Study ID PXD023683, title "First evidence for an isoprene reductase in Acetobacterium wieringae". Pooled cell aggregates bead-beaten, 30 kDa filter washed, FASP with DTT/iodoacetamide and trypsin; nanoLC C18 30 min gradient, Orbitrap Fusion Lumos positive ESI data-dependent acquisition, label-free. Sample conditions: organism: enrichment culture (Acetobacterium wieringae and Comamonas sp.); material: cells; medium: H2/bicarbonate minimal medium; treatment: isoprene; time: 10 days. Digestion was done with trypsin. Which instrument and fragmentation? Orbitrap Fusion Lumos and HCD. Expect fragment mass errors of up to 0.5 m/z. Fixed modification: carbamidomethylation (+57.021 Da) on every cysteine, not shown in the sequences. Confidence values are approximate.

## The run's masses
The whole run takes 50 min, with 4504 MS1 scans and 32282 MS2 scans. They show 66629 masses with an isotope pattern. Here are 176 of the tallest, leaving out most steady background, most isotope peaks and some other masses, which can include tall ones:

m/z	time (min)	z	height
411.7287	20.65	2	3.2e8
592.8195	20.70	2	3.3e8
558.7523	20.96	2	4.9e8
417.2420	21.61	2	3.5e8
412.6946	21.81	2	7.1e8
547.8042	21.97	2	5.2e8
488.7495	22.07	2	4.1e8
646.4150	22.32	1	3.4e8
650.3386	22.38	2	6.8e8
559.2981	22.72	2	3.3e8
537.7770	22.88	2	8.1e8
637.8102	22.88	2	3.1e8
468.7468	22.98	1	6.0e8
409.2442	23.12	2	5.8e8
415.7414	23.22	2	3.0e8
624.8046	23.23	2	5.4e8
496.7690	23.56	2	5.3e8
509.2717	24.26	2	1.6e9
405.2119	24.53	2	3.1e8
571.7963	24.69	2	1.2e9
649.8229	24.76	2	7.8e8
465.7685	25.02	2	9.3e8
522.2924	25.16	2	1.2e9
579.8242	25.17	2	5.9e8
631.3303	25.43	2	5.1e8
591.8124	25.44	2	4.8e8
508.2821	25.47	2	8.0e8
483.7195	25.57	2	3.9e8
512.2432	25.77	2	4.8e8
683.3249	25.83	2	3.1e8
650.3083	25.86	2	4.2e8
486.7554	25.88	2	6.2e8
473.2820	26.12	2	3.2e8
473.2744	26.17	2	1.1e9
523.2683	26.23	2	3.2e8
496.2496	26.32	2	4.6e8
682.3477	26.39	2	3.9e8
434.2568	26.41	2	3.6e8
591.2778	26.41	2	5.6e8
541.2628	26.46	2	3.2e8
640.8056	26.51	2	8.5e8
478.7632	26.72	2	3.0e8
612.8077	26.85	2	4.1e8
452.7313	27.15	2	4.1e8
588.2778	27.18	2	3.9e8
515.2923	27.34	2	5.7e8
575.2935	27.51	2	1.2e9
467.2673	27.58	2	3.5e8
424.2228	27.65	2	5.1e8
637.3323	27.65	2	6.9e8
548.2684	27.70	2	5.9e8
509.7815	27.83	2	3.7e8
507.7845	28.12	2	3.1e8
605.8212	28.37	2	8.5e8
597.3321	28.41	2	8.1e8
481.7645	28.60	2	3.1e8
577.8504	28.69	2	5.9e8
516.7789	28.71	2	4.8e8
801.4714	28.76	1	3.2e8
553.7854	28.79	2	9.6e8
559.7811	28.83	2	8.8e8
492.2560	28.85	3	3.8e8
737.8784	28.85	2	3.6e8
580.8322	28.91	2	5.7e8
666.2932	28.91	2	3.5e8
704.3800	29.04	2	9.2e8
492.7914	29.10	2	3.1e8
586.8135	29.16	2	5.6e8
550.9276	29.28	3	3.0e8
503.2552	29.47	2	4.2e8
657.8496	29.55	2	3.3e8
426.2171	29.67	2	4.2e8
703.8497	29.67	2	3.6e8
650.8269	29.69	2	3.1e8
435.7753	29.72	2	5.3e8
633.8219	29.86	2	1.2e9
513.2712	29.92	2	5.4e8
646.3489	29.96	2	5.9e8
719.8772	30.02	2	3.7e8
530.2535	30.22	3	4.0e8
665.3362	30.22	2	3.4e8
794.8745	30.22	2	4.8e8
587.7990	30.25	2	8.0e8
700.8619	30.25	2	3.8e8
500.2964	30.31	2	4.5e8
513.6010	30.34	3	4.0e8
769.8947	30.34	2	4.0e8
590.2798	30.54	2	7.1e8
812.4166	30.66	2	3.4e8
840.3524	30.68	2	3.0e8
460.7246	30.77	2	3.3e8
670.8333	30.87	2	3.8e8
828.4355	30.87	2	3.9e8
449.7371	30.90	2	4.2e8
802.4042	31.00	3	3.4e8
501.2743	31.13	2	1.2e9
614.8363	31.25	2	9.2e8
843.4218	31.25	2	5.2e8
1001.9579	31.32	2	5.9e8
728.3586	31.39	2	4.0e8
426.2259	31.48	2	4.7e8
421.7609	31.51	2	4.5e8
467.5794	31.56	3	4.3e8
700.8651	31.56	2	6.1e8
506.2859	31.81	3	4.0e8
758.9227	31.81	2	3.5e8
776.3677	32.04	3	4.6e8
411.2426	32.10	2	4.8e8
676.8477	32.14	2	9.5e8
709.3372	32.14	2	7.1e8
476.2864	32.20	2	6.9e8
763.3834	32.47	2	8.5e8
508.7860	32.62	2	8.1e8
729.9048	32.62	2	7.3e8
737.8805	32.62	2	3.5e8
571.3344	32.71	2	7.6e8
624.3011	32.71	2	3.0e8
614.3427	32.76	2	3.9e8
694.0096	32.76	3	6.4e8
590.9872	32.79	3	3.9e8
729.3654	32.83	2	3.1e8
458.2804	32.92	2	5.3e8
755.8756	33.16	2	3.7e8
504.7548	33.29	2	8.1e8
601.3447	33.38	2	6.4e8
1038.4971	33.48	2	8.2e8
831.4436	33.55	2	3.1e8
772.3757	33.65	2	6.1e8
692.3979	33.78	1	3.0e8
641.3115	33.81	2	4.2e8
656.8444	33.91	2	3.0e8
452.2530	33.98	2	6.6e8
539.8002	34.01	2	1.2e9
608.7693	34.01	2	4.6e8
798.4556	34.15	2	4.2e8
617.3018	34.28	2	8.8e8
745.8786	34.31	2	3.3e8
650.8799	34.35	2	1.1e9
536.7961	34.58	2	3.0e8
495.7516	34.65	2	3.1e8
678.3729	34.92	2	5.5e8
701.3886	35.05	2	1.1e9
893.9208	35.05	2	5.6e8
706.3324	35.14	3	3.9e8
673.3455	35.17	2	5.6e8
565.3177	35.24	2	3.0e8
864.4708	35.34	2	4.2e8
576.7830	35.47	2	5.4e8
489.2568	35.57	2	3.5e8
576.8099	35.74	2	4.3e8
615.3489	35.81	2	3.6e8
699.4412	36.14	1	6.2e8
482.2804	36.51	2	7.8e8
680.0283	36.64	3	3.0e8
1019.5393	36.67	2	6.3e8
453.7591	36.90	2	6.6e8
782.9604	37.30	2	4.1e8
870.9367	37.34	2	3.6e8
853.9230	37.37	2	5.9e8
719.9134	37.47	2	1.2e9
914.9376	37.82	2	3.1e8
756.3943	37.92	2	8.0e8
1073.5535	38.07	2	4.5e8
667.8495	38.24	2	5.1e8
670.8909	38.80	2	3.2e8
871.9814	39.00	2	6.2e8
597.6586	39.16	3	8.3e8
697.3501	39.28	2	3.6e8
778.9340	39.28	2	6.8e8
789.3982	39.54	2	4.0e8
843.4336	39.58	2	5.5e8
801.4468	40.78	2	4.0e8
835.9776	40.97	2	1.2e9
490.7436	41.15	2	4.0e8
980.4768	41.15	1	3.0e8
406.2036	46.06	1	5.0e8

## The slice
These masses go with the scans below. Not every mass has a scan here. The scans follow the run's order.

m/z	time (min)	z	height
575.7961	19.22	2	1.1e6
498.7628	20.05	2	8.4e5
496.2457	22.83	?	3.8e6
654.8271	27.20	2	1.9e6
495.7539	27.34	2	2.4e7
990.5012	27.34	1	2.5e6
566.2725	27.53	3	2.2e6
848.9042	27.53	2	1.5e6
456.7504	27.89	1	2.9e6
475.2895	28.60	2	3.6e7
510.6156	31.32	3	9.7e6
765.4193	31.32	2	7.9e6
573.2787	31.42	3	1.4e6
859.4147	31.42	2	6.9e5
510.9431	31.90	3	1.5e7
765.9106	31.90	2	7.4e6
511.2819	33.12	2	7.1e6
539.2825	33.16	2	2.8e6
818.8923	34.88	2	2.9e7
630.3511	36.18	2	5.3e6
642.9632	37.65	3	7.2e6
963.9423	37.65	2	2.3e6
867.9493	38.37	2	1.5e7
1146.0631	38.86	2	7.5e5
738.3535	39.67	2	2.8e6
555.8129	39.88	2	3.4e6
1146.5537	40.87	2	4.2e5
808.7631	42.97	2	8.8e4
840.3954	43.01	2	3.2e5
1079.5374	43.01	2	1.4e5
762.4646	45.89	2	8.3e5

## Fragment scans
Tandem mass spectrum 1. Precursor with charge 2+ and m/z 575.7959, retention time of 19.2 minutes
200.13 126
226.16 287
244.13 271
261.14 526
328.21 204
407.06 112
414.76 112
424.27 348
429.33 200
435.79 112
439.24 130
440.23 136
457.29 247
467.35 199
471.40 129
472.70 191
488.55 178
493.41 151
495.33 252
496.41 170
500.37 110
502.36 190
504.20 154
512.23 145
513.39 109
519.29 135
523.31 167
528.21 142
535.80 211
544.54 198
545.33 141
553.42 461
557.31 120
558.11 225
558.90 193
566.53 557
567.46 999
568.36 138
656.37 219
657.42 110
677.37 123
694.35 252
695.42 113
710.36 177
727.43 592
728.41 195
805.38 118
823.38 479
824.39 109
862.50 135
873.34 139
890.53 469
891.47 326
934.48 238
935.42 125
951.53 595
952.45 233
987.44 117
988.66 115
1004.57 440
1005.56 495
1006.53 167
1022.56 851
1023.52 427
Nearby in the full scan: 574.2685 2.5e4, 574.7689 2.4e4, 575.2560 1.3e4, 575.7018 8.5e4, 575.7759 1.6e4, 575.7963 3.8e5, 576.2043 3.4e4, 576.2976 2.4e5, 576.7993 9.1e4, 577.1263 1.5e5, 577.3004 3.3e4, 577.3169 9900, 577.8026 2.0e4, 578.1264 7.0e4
Marked peaks: 261.14 y2 +NK; 424.27 y3 +Y; 495.33 y4 +A; 694.35 y6 +QA; 823.38 y7 +E; 951.53 y8 +Q; 1022.56 y9 +A; 200.13 b2 +KA; 328.21 b3 +Q; 457.29 b4 +E; 656.37 b6 +QA; 727.43 b7 +A; 890.53 b8 +Y; 1004.57 b9 +N; 244.13 y2-NH3; 677.37 y6-NH3; 934.48 y8-NH3; 1005.56 y9-NH3; 439.24 b4-H2O; 440.23 b4-NH3; 710.36 b7-NH3; 429.33 a4; 862.50 a8; 657.42 b6 isotope; 695.42 y6 isotope; 728.41 b7 isotope; 824.39 y7 isotope; 891.47 b8 isotope; 935.42 y8-NH3 isotope; 952.45 y8 isotope; 1006.53 y9-NH3 isotope; 1023.52 y9 isotope
Interpretation: KAQEQAAYNK
Est. probability: 0.99

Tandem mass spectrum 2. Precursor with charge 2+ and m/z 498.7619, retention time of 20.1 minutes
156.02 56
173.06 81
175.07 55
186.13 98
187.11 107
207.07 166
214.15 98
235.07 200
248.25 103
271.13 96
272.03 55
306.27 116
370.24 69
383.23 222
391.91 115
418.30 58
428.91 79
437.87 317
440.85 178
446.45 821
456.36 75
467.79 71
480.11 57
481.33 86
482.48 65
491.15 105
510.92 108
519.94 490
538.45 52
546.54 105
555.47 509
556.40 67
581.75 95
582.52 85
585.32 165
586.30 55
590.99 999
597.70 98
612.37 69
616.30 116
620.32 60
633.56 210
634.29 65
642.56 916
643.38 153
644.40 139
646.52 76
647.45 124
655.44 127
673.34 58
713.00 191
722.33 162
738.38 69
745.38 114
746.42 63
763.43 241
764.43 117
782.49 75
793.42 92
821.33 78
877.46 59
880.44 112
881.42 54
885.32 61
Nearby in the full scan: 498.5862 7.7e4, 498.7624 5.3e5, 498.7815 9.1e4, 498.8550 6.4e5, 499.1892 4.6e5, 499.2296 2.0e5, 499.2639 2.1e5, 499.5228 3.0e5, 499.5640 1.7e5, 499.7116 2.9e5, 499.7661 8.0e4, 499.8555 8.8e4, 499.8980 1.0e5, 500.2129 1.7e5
Marked peaks: nothing assigned
Interpretation: no reliable match

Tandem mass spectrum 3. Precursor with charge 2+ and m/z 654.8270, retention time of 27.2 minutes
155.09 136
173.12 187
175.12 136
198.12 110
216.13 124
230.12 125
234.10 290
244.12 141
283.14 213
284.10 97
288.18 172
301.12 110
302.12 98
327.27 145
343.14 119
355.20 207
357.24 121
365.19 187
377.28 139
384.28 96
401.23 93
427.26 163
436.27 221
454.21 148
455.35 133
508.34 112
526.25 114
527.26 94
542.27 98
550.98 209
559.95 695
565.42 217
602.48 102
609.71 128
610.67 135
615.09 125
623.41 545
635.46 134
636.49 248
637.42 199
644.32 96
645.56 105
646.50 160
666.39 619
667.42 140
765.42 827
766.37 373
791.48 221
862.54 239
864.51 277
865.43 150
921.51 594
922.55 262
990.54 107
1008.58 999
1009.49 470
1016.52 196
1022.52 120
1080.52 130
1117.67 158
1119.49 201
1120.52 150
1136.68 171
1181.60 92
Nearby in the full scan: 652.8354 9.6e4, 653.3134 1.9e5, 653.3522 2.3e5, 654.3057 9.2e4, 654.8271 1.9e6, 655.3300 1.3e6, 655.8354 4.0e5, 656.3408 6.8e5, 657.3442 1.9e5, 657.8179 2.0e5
Marked peaks: 234.10 y2 +SK; 365.19 y3 +M; 436.27 y4 +A; 565.42 y5 +E; 666.39 y6 +T; 765.42 y7 +V; 864.51 y8 +V; 921.51 y9 +G; 1008.58 y10 +S; 1136.68 y11 +Q; 173.12 b2 +AT; 301.12 b3 +Q; 216.13 y2-H2O; 990.54 y10-H2O; 559.95 y11-H2O 2+; 155.09 b2-H2O; 283.14 b3-H2O; 427.26 b5-H2O; 526.25 b6-H2O; 667.42 y6 isotope; 766.37 y7 isotope; 865.43 y8 isotope; 922.55 y9 isotope; 1009.49 y10 isotope
Interpretation: ATQSGVVTEAMSK
Est. probability: 0.99

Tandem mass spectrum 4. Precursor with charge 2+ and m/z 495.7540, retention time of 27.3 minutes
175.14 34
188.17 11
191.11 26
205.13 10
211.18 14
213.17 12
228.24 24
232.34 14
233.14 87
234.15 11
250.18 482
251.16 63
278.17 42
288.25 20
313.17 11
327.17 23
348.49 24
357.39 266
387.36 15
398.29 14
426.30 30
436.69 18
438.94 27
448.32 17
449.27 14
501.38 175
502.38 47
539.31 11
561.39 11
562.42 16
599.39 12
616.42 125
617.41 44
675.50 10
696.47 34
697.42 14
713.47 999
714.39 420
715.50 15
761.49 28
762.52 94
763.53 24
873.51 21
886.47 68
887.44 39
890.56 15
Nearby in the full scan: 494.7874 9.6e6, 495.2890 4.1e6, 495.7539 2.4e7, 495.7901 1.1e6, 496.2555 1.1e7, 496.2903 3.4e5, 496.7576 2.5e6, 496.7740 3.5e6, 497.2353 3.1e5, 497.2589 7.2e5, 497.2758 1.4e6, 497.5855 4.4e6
Marked peaks: 175.14 y1 +R; 288.25 y2 +I; 387.36 y3 +V; 501.38 y4 +N; 616.42 y5 +D; 713.47 y6 +P; 357.39 y6 2+; 438.94 y7 2+ +Y; 278.17 b2 +NY; 696.47 y6-NH3; 250.18 a2; 502.38 y4 isotope; 617.41 y5 isotope; 697.42 y6-NH3 isotope; 714.39 y6 isotope
Interpretation: NYPDNVIR
Est. probability: 0.99

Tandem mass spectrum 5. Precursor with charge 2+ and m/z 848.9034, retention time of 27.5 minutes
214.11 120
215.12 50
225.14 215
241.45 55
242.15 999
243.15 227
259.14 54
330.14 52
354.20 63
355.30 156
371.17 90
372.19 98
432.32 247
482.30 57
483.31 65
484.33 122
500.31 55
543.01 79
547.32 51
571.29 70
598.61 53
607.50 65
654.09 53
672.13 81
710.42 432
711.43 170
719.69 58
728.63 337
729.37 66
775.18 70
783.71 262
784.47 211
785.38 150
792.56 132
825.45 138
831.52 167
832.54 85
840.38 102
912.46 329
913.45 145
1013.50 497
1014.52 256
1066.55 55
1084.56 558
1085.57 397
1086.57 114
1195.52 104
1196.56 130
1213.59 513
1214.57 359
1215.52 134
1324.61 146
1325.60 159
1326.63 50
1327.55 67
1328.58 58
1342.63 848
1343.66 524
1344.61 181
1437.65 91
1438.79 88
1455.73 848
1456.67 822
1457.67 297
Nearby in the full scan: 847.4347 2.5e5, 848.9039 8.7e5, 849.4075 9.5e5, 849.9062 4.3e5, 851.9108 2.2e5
Marked peaks: 432.32 y3 +REK; 547.32 y4 +D; 710.42 y5 +Y; 825.45 y6 +D; 912.46 y7 +S; 1013.50 y8 +T; 1084.56 y9 +A; 543.01 y9 2+; 1213.59 y10 +E; 607.50 y10 2+; 1342.63 y11 +E; 672.13 y11 2+; 1455.73 y12 +I; 728.63 y12 2+; 792.56 y13 2+ +Q; 242.15 b2 +IQ; 355.30 b3 +I; 484.33 b4 +E; 259.14 y2-NH3; 1066.55 y9-H2O; 1195.52 y10-H2O; 1196.56 y10-NH3; 1324.61 y11-H2O; 1325.60 y11-NH3; 1437.65 y12-H2O; 225.14 b2-NH3; 214.11 a2; 711.43 y5 isotope; 913.45 y7 isotope; 1014.52 y8 isotope; 1085.57 y9 isotope; 1214.57 y10 isotope; 1326.63 y11-NH3 isotope; 1343.66 y11 isotope; 1438.79 y12-H2O isotope; 1456.67 y12 isotope
Interpretation: IQIEEATSDYDREK
Est. probability: 0.99

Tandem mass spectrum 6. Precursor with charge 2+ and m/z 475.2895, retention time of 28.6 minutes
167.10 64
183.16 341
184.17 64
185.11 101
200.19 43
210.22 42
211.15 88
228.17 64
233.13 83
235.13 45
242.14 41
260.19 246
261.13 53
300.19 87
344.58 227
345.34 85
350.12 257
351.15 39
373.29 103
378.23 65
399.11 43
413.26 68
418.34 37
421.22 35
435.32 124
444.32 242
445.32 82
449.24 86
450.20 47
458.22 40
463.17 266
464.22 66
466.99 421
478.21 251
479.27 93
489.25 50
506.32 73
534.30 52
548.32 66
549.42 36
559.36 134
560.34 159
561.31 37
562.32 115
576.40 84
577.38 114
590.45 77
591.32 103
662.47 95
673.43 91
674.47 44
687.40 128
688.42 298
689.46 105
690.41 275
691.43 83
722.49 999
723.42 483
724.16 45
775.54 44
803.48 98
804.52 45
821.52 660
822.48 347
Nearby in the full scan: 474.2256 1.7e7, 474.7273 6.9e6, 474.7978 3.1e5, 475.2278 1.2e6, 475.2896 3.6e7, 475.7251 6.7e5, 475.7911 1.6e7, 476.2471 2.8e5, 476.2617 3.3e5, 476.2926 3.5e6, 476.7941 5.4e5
Marked peaks: 260.19 y2 +LK; 373.29 y3 +L; 444.32 y4 +A; 559.36 y5 +D; 722.49 y6 +Y; 821.52 y7 +V; 228.17 b2 +KV; 506.32 b4 +YD; 577.38 b5 +A; 690.41 b6 +L; 803.48 b7 +L; 242.14 y2-H2O; 210.22 b2-H2O; 211.15 b2-NH3; 489.25 b4-NH3; 560.34 b5-NH3; 673.43 b6-NH3; 200.19 a2; 445.32 y4 isotope; 561.31 b5-NH3 isotope; 674.47 b6-NH3 isotope; 691.43 b6 isotope; 723.42 y6 isotope; 822.48 y7 isotope
Interpretation: KVYDALLK
Est. probability: 0.99

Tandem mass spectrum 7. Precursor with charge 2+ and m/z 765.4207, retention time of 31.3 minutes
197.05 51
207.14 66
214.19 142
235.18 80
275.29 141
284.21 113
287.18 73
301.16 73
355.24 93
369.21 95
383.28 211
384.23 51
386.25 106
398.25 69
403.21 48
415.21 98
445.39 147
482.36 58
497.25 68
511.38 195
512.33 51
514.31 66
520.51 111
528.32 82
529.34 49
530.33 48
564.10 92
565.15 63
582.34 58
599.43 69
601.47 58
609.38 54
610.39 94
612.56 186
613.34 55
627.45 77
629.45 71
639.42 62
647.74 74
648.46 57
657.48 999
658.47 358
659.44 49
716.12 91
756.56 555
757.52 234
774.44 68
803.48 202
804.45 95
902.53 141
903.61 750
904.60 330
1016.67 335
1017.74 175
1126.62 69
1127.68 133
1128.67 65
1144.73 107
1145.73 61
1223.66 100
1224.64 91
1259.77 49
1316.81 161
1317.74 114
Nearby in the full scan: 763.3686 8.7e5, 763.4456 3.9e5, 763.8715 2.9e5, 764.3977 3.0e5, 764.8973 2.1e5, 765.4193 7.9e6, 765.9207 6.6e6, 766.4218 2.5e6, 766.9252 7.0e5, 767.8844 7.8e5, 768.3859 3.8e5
Marked peaks: 275.29 y2 +KK; 445.39 y4 +AV; 657.48 y6 +PD; 903.61 y8 +FV; 1016.67 y9 +L; 1144.73 y10 +Q; 1259.77 y11 +D; 1316.81 y12 +G; 716.12 y13 2+ +N; 214.19 b2 +VN; 386.25 b4 +GD; 514.31 b5 +Q; 627.45 b6 +L; 774.44 b7 +F; 639.42 y6-H2O; 1127.68 y10-NH3; 564.10 y10-H2O 2+; 197.05 b2-NH3; 369.21 b4-NH3; 497.25 b5-NH3; 609.38 b6-H2O; 610.39 b6-NH3; 599.43 a6; 658.47 y6 isotope; 904.60 y8 isotope; 1017.74 y9 isotope; 1145.73 y10 isotope; 1317.74 y12 isotope
Interpretation: VNGDQLFVPDAVKK
Est. probability: 0.99

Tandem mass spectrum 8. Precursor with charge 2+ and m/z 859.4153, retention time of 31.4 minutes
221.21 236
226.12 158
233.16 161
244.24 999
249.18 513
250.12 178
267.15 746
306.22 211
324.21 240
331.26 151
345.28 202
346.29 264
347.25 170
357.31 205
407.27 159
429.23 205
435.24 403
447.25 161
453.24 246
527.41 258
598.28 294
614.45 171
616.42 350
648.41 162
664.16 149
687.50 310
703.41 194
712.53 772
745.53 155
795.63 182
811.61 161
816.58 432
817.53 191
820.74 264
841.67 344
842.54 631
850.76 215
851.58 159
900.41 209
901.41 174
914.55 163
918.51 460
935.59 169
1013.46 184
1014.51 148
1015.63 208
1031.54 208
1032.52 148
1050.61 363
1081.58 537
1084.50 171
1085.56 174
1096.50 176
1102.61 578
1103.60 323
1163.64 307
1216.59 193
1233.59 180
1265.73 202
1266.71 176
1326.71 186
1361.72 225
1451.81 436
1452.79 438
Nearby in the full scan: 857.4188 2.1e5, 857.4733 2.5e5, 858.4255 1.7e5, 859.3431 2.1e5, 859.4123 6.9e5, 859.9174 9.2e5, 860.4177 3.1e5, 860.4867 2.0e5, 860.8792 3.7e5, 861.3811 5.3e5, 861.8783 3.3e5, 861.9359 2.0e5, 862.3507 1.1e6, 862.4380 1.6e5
Marked peaks: 244.24 y2 +PK; 357.31 y3 +L; 616.42 y5 +MQ; 687.50 y6 +A; 914.55 y8 +NI; 1015.63 y9 +T; 1102.61 y10 +S; 1265.73 y11 +Y; 1451.81 y13 +GE; 267.15 b2 +EH; 324.21 b3 +G; 453.24 b4 +E; 703.41 b6 +YS; 918.51 b8 +TN; 1031.54 b9 +I; 1233.59 b11 +AM; 1361.72 b12 +Q; 249.18 b2-H2O; 306.22 b3-H2O; 435.24 b4-H2O; 598.28 b5-H2O; 900.41 b8-H2O; 1013.46 b9-H2O; 1084.50 b10-H2O; 1085.56 b10-NH3; 1216.59 b11-NH3; 850.76 precursor-H2O 2+; 1032.52 b9 isotope; 1103.60 y10 isotope; 1266.71 y11 isotope; 1452.79 y13 isotope
Interpretation: EHGEYSTNIAMQLPK
Est. probability: 0.99

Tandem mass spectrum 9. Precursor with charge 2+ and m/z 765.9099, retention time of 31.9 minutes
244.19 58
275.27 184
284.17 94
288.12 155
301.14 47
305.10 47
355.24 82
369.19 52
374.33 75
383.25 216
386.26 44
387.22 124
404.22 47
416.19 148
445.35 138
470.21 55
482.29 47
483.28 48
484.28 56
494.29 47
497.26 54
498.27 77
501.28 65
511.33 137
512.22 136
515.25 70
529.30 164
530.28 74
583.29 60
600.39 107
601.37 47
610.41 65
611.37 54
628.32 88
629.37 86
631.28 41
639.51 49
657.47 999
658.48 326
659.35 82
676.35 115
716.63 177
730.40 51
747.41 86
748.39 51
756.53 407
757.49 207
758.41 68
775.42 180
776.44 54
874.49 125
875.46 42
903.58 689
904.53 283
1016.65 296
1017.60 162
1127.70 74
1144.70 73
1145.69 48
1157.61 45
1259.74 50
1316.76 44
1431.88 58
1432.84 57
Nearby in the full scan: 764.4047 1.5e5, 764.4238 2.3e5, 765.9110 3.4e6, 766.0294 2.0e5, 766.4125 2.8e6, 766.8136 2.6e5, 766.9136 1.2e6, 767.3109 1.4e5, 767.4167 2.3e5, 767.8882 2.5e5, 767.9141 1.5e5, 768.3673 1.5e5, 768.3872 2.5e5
Relative to scan 7, this peptide measures about 0.98 Da heavier. The peaks in common include scan 7's y2, y4, y6, y8, y9, y10, y11 and y12.
Marked peaks: 275.27 y2 +KK; 374.33 y3 +V; 445.35 y4 +A; 657.47 y6 +PD; 756.53 y7 +V; 903.58 y8 +F; 1016.65 y9 +L; 1144.70 y10 +Q; 1259.74 y11 +D; 1316.76 y12 +G; 1431.88 y13 +N(+0.98); 716.63 y13 2+; 387.22 b4; 515.25 b5 +Q; 628.32 b6 +L; 775.42 b7 +F; 874.49 b8 +V; 1157.61 b11 +PDA; 639.51 y6-H2O; 1127.70 y10-NH3; 369.19 b4-H2O; 497.26 b5-H2O; 498.27 b5-NH3; 610.41 b6-H2O; 244.19 a3; 600.39 a6; 747.41 a7; 658.48 y6 isotope; 757.49 y7 isotope; 776.44 b7 isotope; 875.46 b8 isotope; 904.53 y8 isotope; 1017.60 y9 isotope; 1145.69 y10 isotope; 1432.84 y13 isotope
Interpretation: VN(+0.98)GDQLFVPDAVKK
Est. probability: 0.98

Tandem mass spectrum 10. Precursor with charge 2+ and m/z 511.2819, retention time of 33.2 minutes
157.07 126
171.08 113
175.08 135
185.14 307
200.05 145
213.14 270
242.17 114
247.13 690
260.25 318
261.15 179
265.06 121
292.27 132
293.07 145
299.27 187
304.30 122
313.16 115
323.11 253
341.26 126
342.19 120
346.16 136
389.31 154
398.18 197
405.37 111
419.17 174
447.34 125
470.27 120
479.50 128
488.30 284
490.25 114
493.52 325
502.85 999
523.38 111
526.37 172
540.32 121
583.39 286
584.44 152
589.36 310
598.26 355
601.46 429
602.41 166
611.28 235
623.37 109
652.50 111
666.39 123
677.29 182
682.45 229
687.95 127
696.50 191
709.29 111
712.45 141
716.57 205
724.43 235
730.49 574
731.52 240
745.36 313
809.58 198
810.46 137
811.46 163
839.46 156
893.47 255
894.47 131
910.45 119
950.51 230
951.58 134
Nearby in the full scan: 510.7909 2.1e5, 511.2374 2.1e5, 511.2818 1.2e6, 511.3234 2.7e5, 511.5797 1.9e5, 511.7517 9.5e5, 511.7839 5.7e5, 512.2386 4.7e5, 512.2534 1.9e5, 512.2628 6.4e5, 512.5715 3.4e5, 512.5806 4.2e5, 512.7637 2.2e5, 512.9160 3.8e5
Marked peaks: 260.25 y2 +LK; 389.31 y3 +E; 488.30 y4 +V; 601.46 y5 +L; 730.49 y6 +E; 893.47 y7 +Y; 447.34 y7 2+; 950.51 y8 +G; 242.17 y2-H2O; 470.27 y4-H2O; 583.39 y5-H2O; 712.45 y6-H2O; 292.27 b3 or y5-H2O 2+; 602.41 y5 isotope; 731.52 y6 isotope; 894.47 y7 isotope; 951.58 y8 isotope
Interpretation: AGYELVELK
Est. probability: 0.99

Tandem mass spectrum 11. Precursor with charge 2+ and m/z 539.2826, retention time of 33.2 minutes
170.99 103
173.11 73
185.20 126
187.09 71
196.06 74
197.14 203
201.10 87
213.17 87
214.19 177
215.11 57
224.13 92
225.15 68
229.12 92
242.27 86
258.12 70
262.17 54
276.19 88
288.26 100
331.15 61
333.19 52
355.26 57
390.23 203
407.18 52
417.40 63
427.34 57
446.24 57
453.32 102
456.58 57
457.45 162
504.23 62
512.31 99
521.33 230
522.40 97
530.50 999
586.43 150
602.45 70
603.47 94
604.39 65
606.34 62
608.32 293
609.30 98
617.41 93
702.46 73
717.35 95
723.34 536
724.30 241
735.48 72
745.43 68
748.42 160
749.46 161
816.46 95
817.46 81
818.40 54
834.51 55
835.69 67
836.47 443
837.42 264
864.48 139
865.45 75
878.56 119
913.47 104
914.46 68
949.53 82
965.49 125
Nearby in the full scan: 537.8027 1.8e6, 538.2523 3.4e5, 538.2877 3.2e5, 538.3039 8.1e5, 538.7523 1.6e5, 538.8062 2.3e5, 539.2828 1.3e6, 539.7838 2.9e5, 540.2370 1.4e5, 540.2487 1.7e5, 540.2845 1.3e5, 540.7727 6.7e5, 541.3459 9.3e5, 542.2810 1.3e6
Marked peaks: 276.19 y2 +EK; 333.19 y3 +G; 390.23 y4 +G; 608.32 y6 +AF; 723.34 y7 +D; 836.47 y8 +L; 949.53 y9 +L; 242.27 b2 +QL; 355.26 b3 +L; 745.43 b7; 258.12 y2-H2O; 224.13 b2-H2O; 453.32 b4-NH3; 913.47 b9-H2O; 214.19 a2; 530.50 precursor-H2O 2+; 609.30 y6 isotope; 724.30 y7 isotope; 837.42 y8 isotope
Interpretation: QLLDAFGGEK
Est. probability: 0.99

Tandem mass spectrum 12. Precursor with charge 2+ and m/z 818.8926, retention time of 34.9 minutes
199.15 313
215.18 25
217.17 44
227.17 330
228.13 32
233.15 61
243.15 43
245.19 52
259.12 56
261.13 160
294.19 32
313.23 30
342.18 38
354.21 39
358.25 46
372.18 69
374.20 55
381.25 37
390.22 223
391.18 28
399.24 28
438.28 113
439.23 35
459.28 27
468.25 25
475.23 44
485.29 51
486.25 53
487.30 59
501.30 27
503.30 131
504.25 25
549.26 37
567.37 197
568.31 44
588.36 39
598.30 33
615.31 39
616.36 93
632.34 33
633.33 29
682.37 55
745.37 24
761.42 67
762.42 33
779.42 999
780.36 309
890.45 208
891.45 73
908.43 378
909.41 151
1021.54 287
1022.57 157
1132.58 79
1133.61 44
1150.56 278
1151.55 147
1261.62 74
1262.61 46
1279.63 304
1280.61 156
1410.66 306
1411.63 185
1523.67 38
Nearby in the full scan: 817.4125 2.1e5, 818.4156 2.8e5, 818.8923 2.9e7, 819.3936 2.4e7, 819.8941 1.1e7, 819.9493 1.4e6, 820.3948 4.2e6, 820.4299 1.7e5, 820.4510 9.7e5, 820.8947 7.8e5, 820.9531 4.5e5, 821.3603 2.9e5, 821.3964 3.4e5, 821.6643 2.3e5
Marked peaks: 294.19 y2 +FK; 381.25 y3 +S; 438.28 y4 +G; 567.37 y5 +E; 682.37 y6 +D; 779.42 y7 +P; 390.22 y7 2+; 908.43 y8 +E; 1021.54 y9 +I; 1150.56 y10 +E; 1279.63 y11 +E; 1410.66 y12 +M; 1523.67 y13 +L; 227.17 b2 +IL; 358.25 b3 +M; 487.30 b4 +E; 616.36 b5 +E; 549.26 y5-H2O; 761.42 y7-H2O; 890.45 y8-H2O; 1132.58 y10-H2O; 1261.62 y11-H2O; 598.30 b5-H2O; 199.15 a2; 459.28 a4; 588.36 a5; 439.23 y4 isotope; 568.31 y5 isotope; 780.36 y7 isotope; 909.41 y8 isotope; 1022.57 y9 isotope; 1151.55 y10 isotope; 1280.61 y11 isotope; 1411.63 y12 isotope
Interpretation: ILMEEIEPDEGSFK
Est. probability: 0.99

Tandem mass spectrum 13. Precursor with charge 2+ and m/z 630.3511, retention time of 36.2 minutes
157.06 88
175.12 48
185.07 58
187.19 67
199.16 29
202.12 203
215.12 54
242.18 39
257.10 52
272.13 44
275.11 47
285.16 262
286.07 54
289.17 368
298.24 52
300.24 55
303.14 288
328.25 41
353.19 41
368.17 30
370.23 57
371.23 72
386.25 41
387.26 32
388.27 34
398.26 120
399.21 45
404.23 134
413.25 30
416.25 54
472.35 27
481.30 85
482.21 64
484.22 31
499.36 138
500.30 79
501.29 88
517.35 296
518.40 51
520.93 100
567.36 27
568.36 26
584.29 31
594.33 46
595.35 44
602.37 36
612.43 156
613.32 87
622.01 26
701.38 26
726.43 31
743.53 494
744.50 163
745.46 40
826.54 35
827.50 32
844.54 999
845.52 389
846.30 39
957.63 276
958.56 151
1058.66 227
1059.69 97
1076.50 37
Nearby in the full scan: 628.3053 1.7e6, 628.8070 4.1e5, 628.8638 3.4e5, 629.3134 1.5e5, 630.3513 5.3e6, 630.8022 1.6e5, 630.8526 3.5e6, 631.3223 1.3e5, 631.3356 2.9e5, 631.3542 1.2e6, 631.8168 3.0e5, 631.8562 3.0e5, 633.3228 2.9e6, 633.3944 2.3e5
Marked peaks: 175.12 y1 +R; 289.17 y2 +N; 404.23 y3 +D; 743.53 y6 +IIL; 844.54 y7 +T; 957.63 y8 +L; 1058.66 y9 +T; 202.12 b2 +SN; 303.14 b3 +T; 416.25 b4 +L; 157.06 y1-H2O; 272.13 y2-NH3; 386.25 y3-H2O; 826.54 y7-H2O; 520.93 y9-H2O 2+; 185.07 b2-NH3; 285.16 b3-H2O; 398.26 b4-H2O; 275.11 a3; 388.27 a4; 602.37 a6; 499.36 b5-H2O or y4-H2O; 517.35 y4 or b5; 612.43 b6-H2O or y5-H2O; 744.50 y6 isotope; 845.52 y7 isotope; 958.56 y8 isotope; 1059.69 y9 isotope
Interpretation: SNTLTIILDNR
Est. probability: 0.99

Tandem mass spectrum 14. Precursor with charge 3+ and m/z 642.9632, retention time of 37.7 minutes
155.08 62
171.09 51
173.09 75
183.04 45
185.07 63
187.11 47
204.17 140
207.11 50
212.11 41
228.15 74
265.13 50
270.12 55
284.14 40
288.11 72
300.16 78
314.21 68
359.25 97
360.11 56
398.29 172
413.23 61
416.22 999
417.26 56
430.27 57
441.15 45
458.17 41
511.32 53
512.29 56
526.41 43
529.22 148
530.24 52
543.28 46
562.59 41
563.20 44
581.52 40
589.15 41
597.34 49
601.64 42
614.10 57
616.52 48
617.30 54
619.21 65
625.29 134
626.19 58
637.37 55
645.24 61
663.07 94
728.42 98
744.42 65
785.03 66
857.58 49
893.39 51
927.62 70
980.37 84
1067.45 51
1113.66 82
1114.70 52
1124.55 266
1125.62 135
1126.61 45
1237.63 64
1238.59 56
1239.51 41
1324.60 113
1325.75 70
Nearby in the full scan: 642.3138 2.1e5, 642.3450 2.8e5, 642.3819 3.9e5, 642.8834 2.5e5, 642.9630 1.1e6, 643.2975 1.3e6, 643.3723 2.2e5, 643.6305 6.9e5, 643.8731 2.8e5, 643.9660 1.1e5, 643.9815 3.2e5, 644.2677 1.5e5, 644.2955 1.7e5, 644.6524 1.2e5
Marked peaks: 617.30 y5; 893.39 y7 +FE; 980.37 y8 +S; 1067.45 y9 +S; 1124.55 y10 +G; 1237.63 y11 +I; 1324.60 y12 +S; 663.07 y12 2+; 728.42 y13 2+ +M; 785.03 y14 2+ +I; 173.09 b2 +AT; 359.25 b4 +GE; 155.08 b2-H2O; 212.11 b3-H2O; 1125.62 y10 isotope; 1238.59 y11 isotope; 1325.75 y12 isotope
Interpretation: ATGEIMSIGSSFEHAMMK
Est. probability: 0.99

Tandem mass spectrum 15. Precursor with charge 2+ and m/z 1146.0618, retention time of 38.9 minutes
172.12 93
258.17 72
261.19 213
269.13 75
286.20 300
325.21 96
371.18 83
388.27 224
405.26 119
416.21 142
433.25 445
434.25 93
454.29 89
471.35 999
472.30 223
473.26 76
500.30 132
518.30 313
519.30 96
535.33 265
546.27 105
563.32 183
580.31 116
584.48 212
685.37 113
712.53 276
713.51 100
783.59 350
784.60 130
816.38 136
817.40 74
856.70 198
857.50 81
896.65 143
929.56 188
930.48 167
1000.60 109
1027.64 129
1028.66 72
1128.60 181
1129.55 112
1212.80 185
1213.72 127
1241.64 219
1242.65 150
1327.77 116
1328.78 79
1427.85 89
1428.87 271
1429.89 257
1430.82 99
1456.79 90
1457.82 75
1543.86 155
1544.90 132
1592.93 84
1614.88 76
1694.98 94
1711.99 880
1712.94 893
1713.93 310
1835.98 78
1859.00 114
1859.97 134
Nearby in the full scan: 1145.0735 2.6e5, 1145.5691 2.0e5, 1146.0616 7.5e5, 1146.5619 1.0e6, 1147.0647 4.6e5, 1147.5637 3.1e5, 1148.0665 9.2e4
Marked peaks: 261.19 y2 +NK; 471.35 y4 +PI; 584.48 y5 +L; 712.53 y7 +GA; 783.59 y8 +A; 896.65 y9 +I; 1027.64 y10 +M; 1212.80 y12 +GQ; 1327.77 y13 +D; 1456.79 y14 +E; 1543.86 y15 +S; 1614.88 y16 +A; 1711.99 y17 +P; 856.70 y17 2+; 1859.00 y18 +F; 172.12 b2 +NG; 286.20 b3 +N; 433.25 b4 +F; 580.31 b5 +F; 454.29 y4-NH3; 1694.98 y17-NH3; 269.13 b3-NH3; 416.21 b4-NH3; 563.32 b5-NH3; 258.17 a3; 405.26 a4; 434.25 b4 isotope; 472.30 y4 isotope; 713.51 y7 isotope; 784.60 y8 isotope; 1028.66 y10 isotope; 1213.72 y12 isotope; 1328.78 y13 isotope; 1457.82 y14 isotope; 1544.90 y15 isotope; 1712.94 y17 isotope; 1859.97 y18 isotope
Interpretation: NGNFFPASEDGQMIAGALPINK
Est. probability: 0.99

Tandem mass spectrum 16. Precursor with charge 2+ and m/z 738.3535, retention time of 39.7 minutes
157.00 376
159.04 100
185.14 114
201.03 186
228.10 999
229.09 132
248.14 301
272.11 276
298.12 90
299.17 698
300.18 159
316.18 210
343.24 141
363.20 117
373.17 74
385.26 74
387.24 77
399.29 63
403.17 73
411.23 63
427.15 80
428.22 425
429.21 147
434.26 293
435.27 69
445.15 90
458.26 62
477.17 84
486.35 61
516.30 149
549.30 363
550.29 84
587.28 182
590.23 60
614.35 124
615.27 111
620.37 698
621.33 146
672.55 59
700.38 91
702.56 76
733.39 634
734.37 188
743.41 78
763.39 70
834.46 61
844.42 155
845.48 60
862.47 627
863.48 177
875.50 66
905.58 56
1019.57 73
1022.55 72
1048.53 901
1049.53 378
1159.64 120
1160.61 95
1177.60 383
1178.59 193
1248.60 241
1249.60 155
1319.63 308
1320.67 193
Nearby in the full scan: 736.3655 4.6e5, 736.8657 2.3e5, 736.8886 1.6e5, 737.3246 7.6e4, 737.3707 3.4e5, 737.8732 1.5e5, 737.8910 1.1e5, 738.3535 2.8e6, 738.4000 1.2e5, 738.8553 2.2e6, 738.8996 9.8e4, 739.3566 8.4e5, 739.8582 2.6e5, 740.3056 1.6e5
Marked peaks: 248.14 y2 +TK; 363.20 y3 +D; 434.26 y4 +A; 549.30 y5 +D; 620.37 y6 +A; 733.39 y7 +I; 862.47 y8 +E; 1048.53 y9 +W; 1177.60 y10 +E; 1248.60 y11 +A; 1319.63 y12 +A; 157.00 b1 +(+43.01)-I; 228.10 b2 +A; 299.17 b3 +A; 428.22 b4 +E; 614.35 b5 +W; 743.41 b6 +E; 844.42 y8-H2O; 1159.64 y10-H2O; 411.23 b4-NH3; 159.04 immonium W; 429.21 b4 isotope; 435.27 y4 isotope; 550.29 y5 isotope; 621.33 y6 isotope; 734.37 y7 isotope; 863.48 y8 isotope; 1049.53 y9 isotope; 1160.61 y10-H2O isotope; 1178.59 y10 isotope; 1249.60 y11 isotope; 1320.67 y12 isotope
Interpretation: (+43.01)-IAAEWEIADADTK
Est. probability: 0.90

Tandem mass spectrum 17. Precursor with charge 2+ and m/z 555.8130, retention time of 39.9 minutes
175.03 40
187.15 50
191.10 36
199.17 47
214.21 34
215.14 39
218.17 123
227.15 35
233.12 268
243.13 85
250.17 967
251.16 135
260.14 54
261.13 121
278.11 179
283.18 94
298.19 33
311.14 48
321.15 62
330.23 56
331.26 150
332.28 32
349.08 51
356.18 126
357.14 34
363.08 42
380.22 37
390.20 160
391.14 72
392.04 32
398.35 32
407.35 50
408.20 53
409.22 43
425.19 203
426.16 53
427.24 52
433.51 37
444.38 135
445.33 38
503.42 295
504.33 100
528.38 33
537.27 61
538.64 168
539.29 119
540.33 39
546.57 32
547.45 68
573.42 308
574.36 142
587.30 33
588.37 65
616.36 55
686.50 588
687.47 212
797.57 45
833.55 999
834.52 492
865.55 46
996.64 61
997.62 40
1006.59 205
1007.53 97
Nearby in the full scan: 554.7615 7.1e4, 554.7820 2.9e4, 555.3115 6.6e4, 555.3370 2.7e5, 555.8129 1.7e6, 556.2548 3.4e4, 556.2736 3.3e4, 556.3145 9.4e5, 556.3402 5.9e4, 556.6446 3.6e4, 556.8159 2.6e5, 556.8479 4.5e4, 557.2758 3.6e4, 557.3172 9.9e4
Marked peaks: 218.17 y2 +AK; 331.26 y3 +L; 444.38 y4 +L; 573.42 y5 +E; 686.50 y6 +I; 833.55 y7 +F; 996.64 y8 +Y; 278.11 b2 +NY; 425.19 b3 +F; 260.14 b2-H2O; 261.13 b2-NH3; 408.20 b3-NH3; 250.17 a2; 865.55 a7; 426.16 b3 isotope; 445.33 y4 isotope; 574.36 y5 isotope; 687.47 y6 isotope; 834.52 y7 isotope; 997.62 y8 isotope
Interpretation: NYFIELLAK
Est. probability: 0.99

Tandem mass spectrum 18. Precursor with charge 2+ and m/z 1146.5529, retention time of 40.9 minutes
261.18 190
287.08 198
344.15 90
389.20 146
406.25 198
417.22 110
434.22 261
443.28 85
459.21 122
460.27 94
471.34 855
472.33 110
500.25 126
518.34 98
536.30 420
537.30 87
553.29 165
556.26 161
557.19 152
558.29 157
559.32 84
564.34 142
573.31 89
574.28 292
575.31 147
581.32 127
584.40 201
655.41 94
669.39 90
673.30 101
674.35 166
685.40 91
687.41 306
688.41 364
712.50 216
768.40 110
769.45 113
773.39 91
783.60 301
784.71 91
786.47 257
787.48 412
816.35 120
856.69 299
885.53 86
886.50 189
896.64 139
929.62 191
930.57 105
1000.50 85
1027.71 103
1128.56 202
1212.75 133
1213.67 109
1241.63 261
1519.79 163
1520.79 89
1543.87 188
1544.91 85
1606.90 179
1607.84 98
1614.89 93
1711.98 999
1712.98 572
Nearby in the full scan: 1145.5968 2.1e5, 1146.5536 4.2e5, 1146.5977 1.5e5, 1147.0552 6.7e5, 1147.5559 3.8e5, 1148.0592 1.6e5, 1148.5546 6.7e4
Relative to scan 15, this peptide measures about 0.98 Da heavier. Recurring here: scan 15's y8, y9, y10, y12, y15, y16, y17 and y17 2+.
Marked peaks: 261.18 y2 +NK; 471.34 y4 +PI; 584.40 y5 +L; 655.41 y6 +A; 712.50 y7 +G; 783.60 y8 +A; 896.64 y9 +I; 1027.71 y10 +M; 1212.75 y12 +GQ; 1543.87 y15 +SED; 1614.89 y16 +A; 1711.98 y17 +P; 856.69 y17 2+; 287.08 b3 +N(+0.98)GN; 434.22 b4 +F; 581.32 b5 +F; 417.22 b4-NH3; 564.34 b5-NH3; 406.25 a4; 553.29 a5; 472.33 y4 isotope; 784.71 y8 isotope; 1213.67 y12 isotope; 1544.91 y15 isotope; 1712.98 y17 isotope
Interpretation: N(+0.98)GNFFPASEDGQMIAGALPINK
Est. probability: 0.70
Other possibilities: NGN(+0.98)FFPASEDGQMIAGALPINK (confidence 0.25)
Positional isomers that this scan does not fully resolve.

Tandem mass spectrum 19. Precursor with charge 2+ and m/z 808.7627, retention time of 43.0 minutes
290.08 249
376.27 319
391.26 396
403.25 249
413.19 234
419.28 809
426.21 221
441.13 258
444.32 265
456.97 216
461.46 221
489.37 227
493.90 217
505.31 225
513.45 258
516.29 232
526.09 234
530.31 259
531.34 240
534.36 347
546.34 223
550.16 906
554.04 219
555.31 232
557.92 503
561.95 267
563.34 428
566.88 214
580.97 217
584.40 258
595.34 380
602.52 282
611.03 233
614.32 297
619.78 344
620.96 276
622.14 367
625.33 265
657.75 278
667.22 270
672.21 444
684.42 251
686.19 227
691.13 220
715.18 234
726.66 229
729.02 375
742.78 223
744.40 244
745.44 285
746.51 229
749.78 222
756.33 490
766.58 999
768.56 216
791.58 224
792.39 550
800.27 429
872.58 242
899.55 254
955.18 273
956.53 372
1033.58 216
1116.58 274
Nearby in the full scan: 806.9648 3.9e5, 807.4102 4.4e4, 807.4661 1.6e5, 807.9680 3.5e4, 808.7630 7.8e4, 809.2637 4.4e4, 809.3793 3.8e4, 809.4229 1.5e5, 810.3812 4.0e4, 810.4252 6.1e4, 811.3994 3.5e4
Marked peaks: nothing assigned
Interpretation: unknown

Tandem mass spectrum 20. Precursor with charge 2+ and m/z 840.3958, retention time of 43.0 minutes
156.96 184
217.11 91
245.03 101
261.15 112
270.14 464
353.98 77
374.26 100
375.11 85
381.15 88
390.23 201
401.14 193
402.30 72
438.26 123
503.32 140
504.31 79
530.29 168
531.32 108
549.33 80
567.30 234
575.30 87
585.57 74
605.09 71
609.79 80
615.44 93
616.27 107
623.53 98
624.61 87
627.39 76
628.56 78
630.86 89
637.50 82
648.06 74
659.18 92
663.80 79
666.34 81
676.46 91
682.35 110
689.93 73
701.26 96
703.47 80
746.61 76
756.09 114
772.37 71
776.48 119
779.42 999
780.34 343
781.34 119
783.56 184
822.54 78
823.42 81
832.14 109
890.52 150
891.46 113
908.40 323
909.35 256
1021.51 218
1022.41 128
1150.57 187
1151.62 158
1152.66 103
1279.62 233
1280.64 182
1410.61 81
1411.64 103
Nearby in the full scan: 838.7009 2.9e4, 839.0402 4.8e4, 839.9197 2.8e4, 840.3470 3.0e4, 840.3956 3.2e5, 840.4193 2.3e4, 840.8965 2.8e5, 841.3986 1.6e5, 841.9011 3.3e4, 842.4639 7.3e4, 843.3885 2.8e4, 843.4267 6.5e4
Relative to scan 12, the neutral mass is about 43.01 Da heavier. Recurring here: that scan's y6, y7, y7 2+, y8, y9, y10, y11 and y12. Shifted by that mass: that scan's b2 to 270.14, b3 to 401.14, b4 to 530.29, b5 to 659.18.
Marked peaks: 381.15 y3 +SFK; 438.26 y4 +G; 567.30 y5 +E; 682.35 y6 +D; 779.42 y7 +P; 390.23 y7 2+; 908.40 y8 +E; 1021.51 y9 +I; 1150.57 y10 +E; 1279.62 y11 +E; 1410.61 y12 +M; 270.14 b2 +(+43.01)-IL; 401.14 b3 +M; 530.29 b4 +E; 659.18 b5 +E; 772.37 b6 +I; 549.33 y5-H2O; 402.30 b3 isotope; 780.34 y7 isotope; 1022.41 y9 isotope; 1151.62 y10 isotope; 1280.64 y11 isotope
Interpretation: (+43.01)-ILMEEIEPDEGSFK
Est. probability: 0.90

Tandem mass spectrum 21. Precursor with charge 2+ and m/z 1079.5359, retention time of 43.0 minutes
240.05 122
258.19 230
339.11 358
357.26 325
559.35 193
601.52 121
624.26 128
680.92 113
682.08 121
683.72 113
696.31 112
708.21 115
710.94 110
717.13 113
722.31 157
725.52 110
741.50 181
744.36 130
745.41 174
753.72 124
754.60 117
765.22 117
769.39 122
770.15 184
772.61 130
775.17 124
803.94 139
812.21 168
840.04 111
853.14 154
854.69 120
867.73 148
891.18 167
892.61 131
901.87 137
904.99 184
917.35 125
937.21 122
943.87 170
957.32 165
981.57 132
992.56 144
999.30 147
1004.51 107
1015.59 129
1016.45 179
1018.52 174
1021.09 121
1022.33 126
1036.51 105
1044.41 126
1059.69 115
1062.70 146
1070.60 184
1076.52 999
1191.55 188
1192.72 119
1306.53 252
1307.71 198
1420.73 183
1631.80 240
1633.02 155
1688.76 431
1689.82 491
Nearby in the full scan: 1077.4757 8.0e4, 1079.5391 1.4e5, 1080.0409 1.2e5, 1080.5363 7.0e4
Marked peaks: 559.35 y5; 745.41 y7 +AD; 1076.52 y10 +PSF; 1191.55 y11 +D; 1306.53 y12 +D; 1631.80 y15 +PDI; 1688.76 y16 +G; 258.19 b2 +(+43.01)-IT; 357.26 b3 +V; 624.26 b6 +IGP; 339.11 b3-H2O; 892.61 y8 or y17-H2O 2+; 1070.60 precursor-H2O 2+; 1192.72 y11 isotope; 1307.71 y12 isotope; 1689.82 y16 isotope
Interpretation: (+43.01)-ITVIGPDIDDPSFADADVVR
Est. probability: 0.80
Other possibilities: other (confidence 0.20)

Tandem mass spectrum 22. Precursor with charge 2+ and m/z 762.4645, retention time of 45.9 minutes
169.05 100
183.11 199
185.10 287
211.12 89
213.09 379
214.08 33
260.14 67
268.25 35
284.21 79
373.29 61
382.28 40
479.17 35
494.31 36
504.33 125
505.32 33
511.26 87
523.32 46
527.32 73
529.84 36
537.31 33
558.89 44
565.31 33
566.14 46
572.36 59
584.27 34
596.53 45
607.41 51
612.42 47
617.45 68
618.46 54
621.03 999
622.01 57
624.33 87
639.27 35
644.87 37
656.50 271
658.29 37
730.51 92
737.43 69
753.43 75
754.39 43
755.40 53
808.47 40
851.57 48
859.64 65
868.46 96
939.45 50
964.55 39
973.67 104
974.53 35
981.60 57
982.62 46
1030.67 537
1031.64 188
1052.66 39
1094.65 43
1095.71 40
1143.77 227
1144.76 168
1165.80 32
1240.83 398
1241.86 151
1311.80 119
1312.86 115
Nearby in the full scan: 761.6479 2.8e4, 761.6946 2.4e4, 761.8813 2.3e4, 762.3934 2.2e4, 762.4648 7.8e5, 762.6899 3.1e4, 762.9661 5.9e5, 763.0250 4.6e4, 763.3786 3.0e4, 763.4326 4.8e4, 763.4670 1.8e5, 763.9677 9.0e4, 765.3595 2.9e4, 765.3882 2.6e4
Marked peaks: 260.14 y2 +LK; 373.29 y3 +L; 504.33 y4 +M; 617.45 y5 +I; 730.51 y6 +L; 859.64 y7 +E; 973.67 y8 +N; 1030.67 y9 +G; 1143.77 y10 +L; 572.36 y10 2+; 1240.83 y11 +P; 621.03 y11 2+; 1311.80 y12 +A; 656.50 y12 2+; 213.09 b2 +LV; 284.21 b3 +A; 494.31 b5 +PL; 185.10 a2; 523.32 a6; 505.32 y4 isotope; 974.53 y8 isotope; 1031.64 y9 isotope; 1144.76 y10 isotope; 1241.86 y11 isotope; 1312.86 y12 isotope
Interpretation: LVAPLGNELIMLLK
Est. probability: 0.99

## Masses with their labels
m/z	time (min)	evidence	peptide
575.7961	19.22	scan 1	KAQEQAAYNK
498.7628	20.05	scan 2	unassigned
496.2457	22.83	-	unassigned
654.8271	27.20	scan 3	ATQSGVVTEAMSK
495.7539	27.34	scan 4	NYPDNVIR
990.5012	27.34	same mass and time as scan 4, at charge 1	NYPDNVIR
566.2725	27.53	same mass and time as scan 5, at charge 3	IQIEEATSDYDREK
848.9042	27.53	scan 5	IQIEEATSDYDREK
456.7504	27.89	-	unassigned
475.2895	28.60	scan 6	KVYDALLK
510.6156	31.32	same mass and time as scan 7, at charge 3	VNGDQLFVPDAVKK
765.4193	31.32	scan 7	VNGDQLFVPDAVKK
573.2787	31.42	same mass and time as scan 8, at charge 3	EHGEYSTNIAMQLPK
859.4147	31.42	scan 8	EHGEYSTNIAMQLPK
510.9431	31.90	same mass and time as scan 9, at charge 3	VN(+0.98)GDQLFVPDAVKK
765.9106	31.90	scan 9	VN(+0.98)GDQLFVPDAVKK
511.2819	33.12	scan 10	AGYELVELK
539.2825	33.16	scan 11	QLLDAFGGEK
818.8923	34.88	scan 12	ILMEEIEPDEGSFK
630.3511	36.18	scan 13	SNTLTIILDNR
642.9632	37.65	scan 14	ATGEIMSIGSSFEHAMMK
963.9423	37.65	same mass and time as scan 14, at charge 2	ATGEIMSIGSSFEHAMMK
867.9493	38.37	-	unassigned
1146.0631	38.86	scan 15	NGNFFPASEDGQMIAGALPINK
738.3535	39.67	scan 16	(+43.01)-IAAEWEIADADTK
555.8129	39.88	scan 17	NYFIELLAK
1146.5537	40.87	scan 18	N(+0.98)GNFFPASEDGQMIAGALPINK (site uncertain)
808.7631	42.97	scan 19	unassigned
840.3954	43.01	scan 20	(+43.01)-ILMEEIEPDEGSFK
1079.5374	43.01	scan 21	(+43.01)-ITVIGPDIDDPSFADADVVR (uncertain)
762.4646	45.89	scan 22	LVAPLGNELIMLLK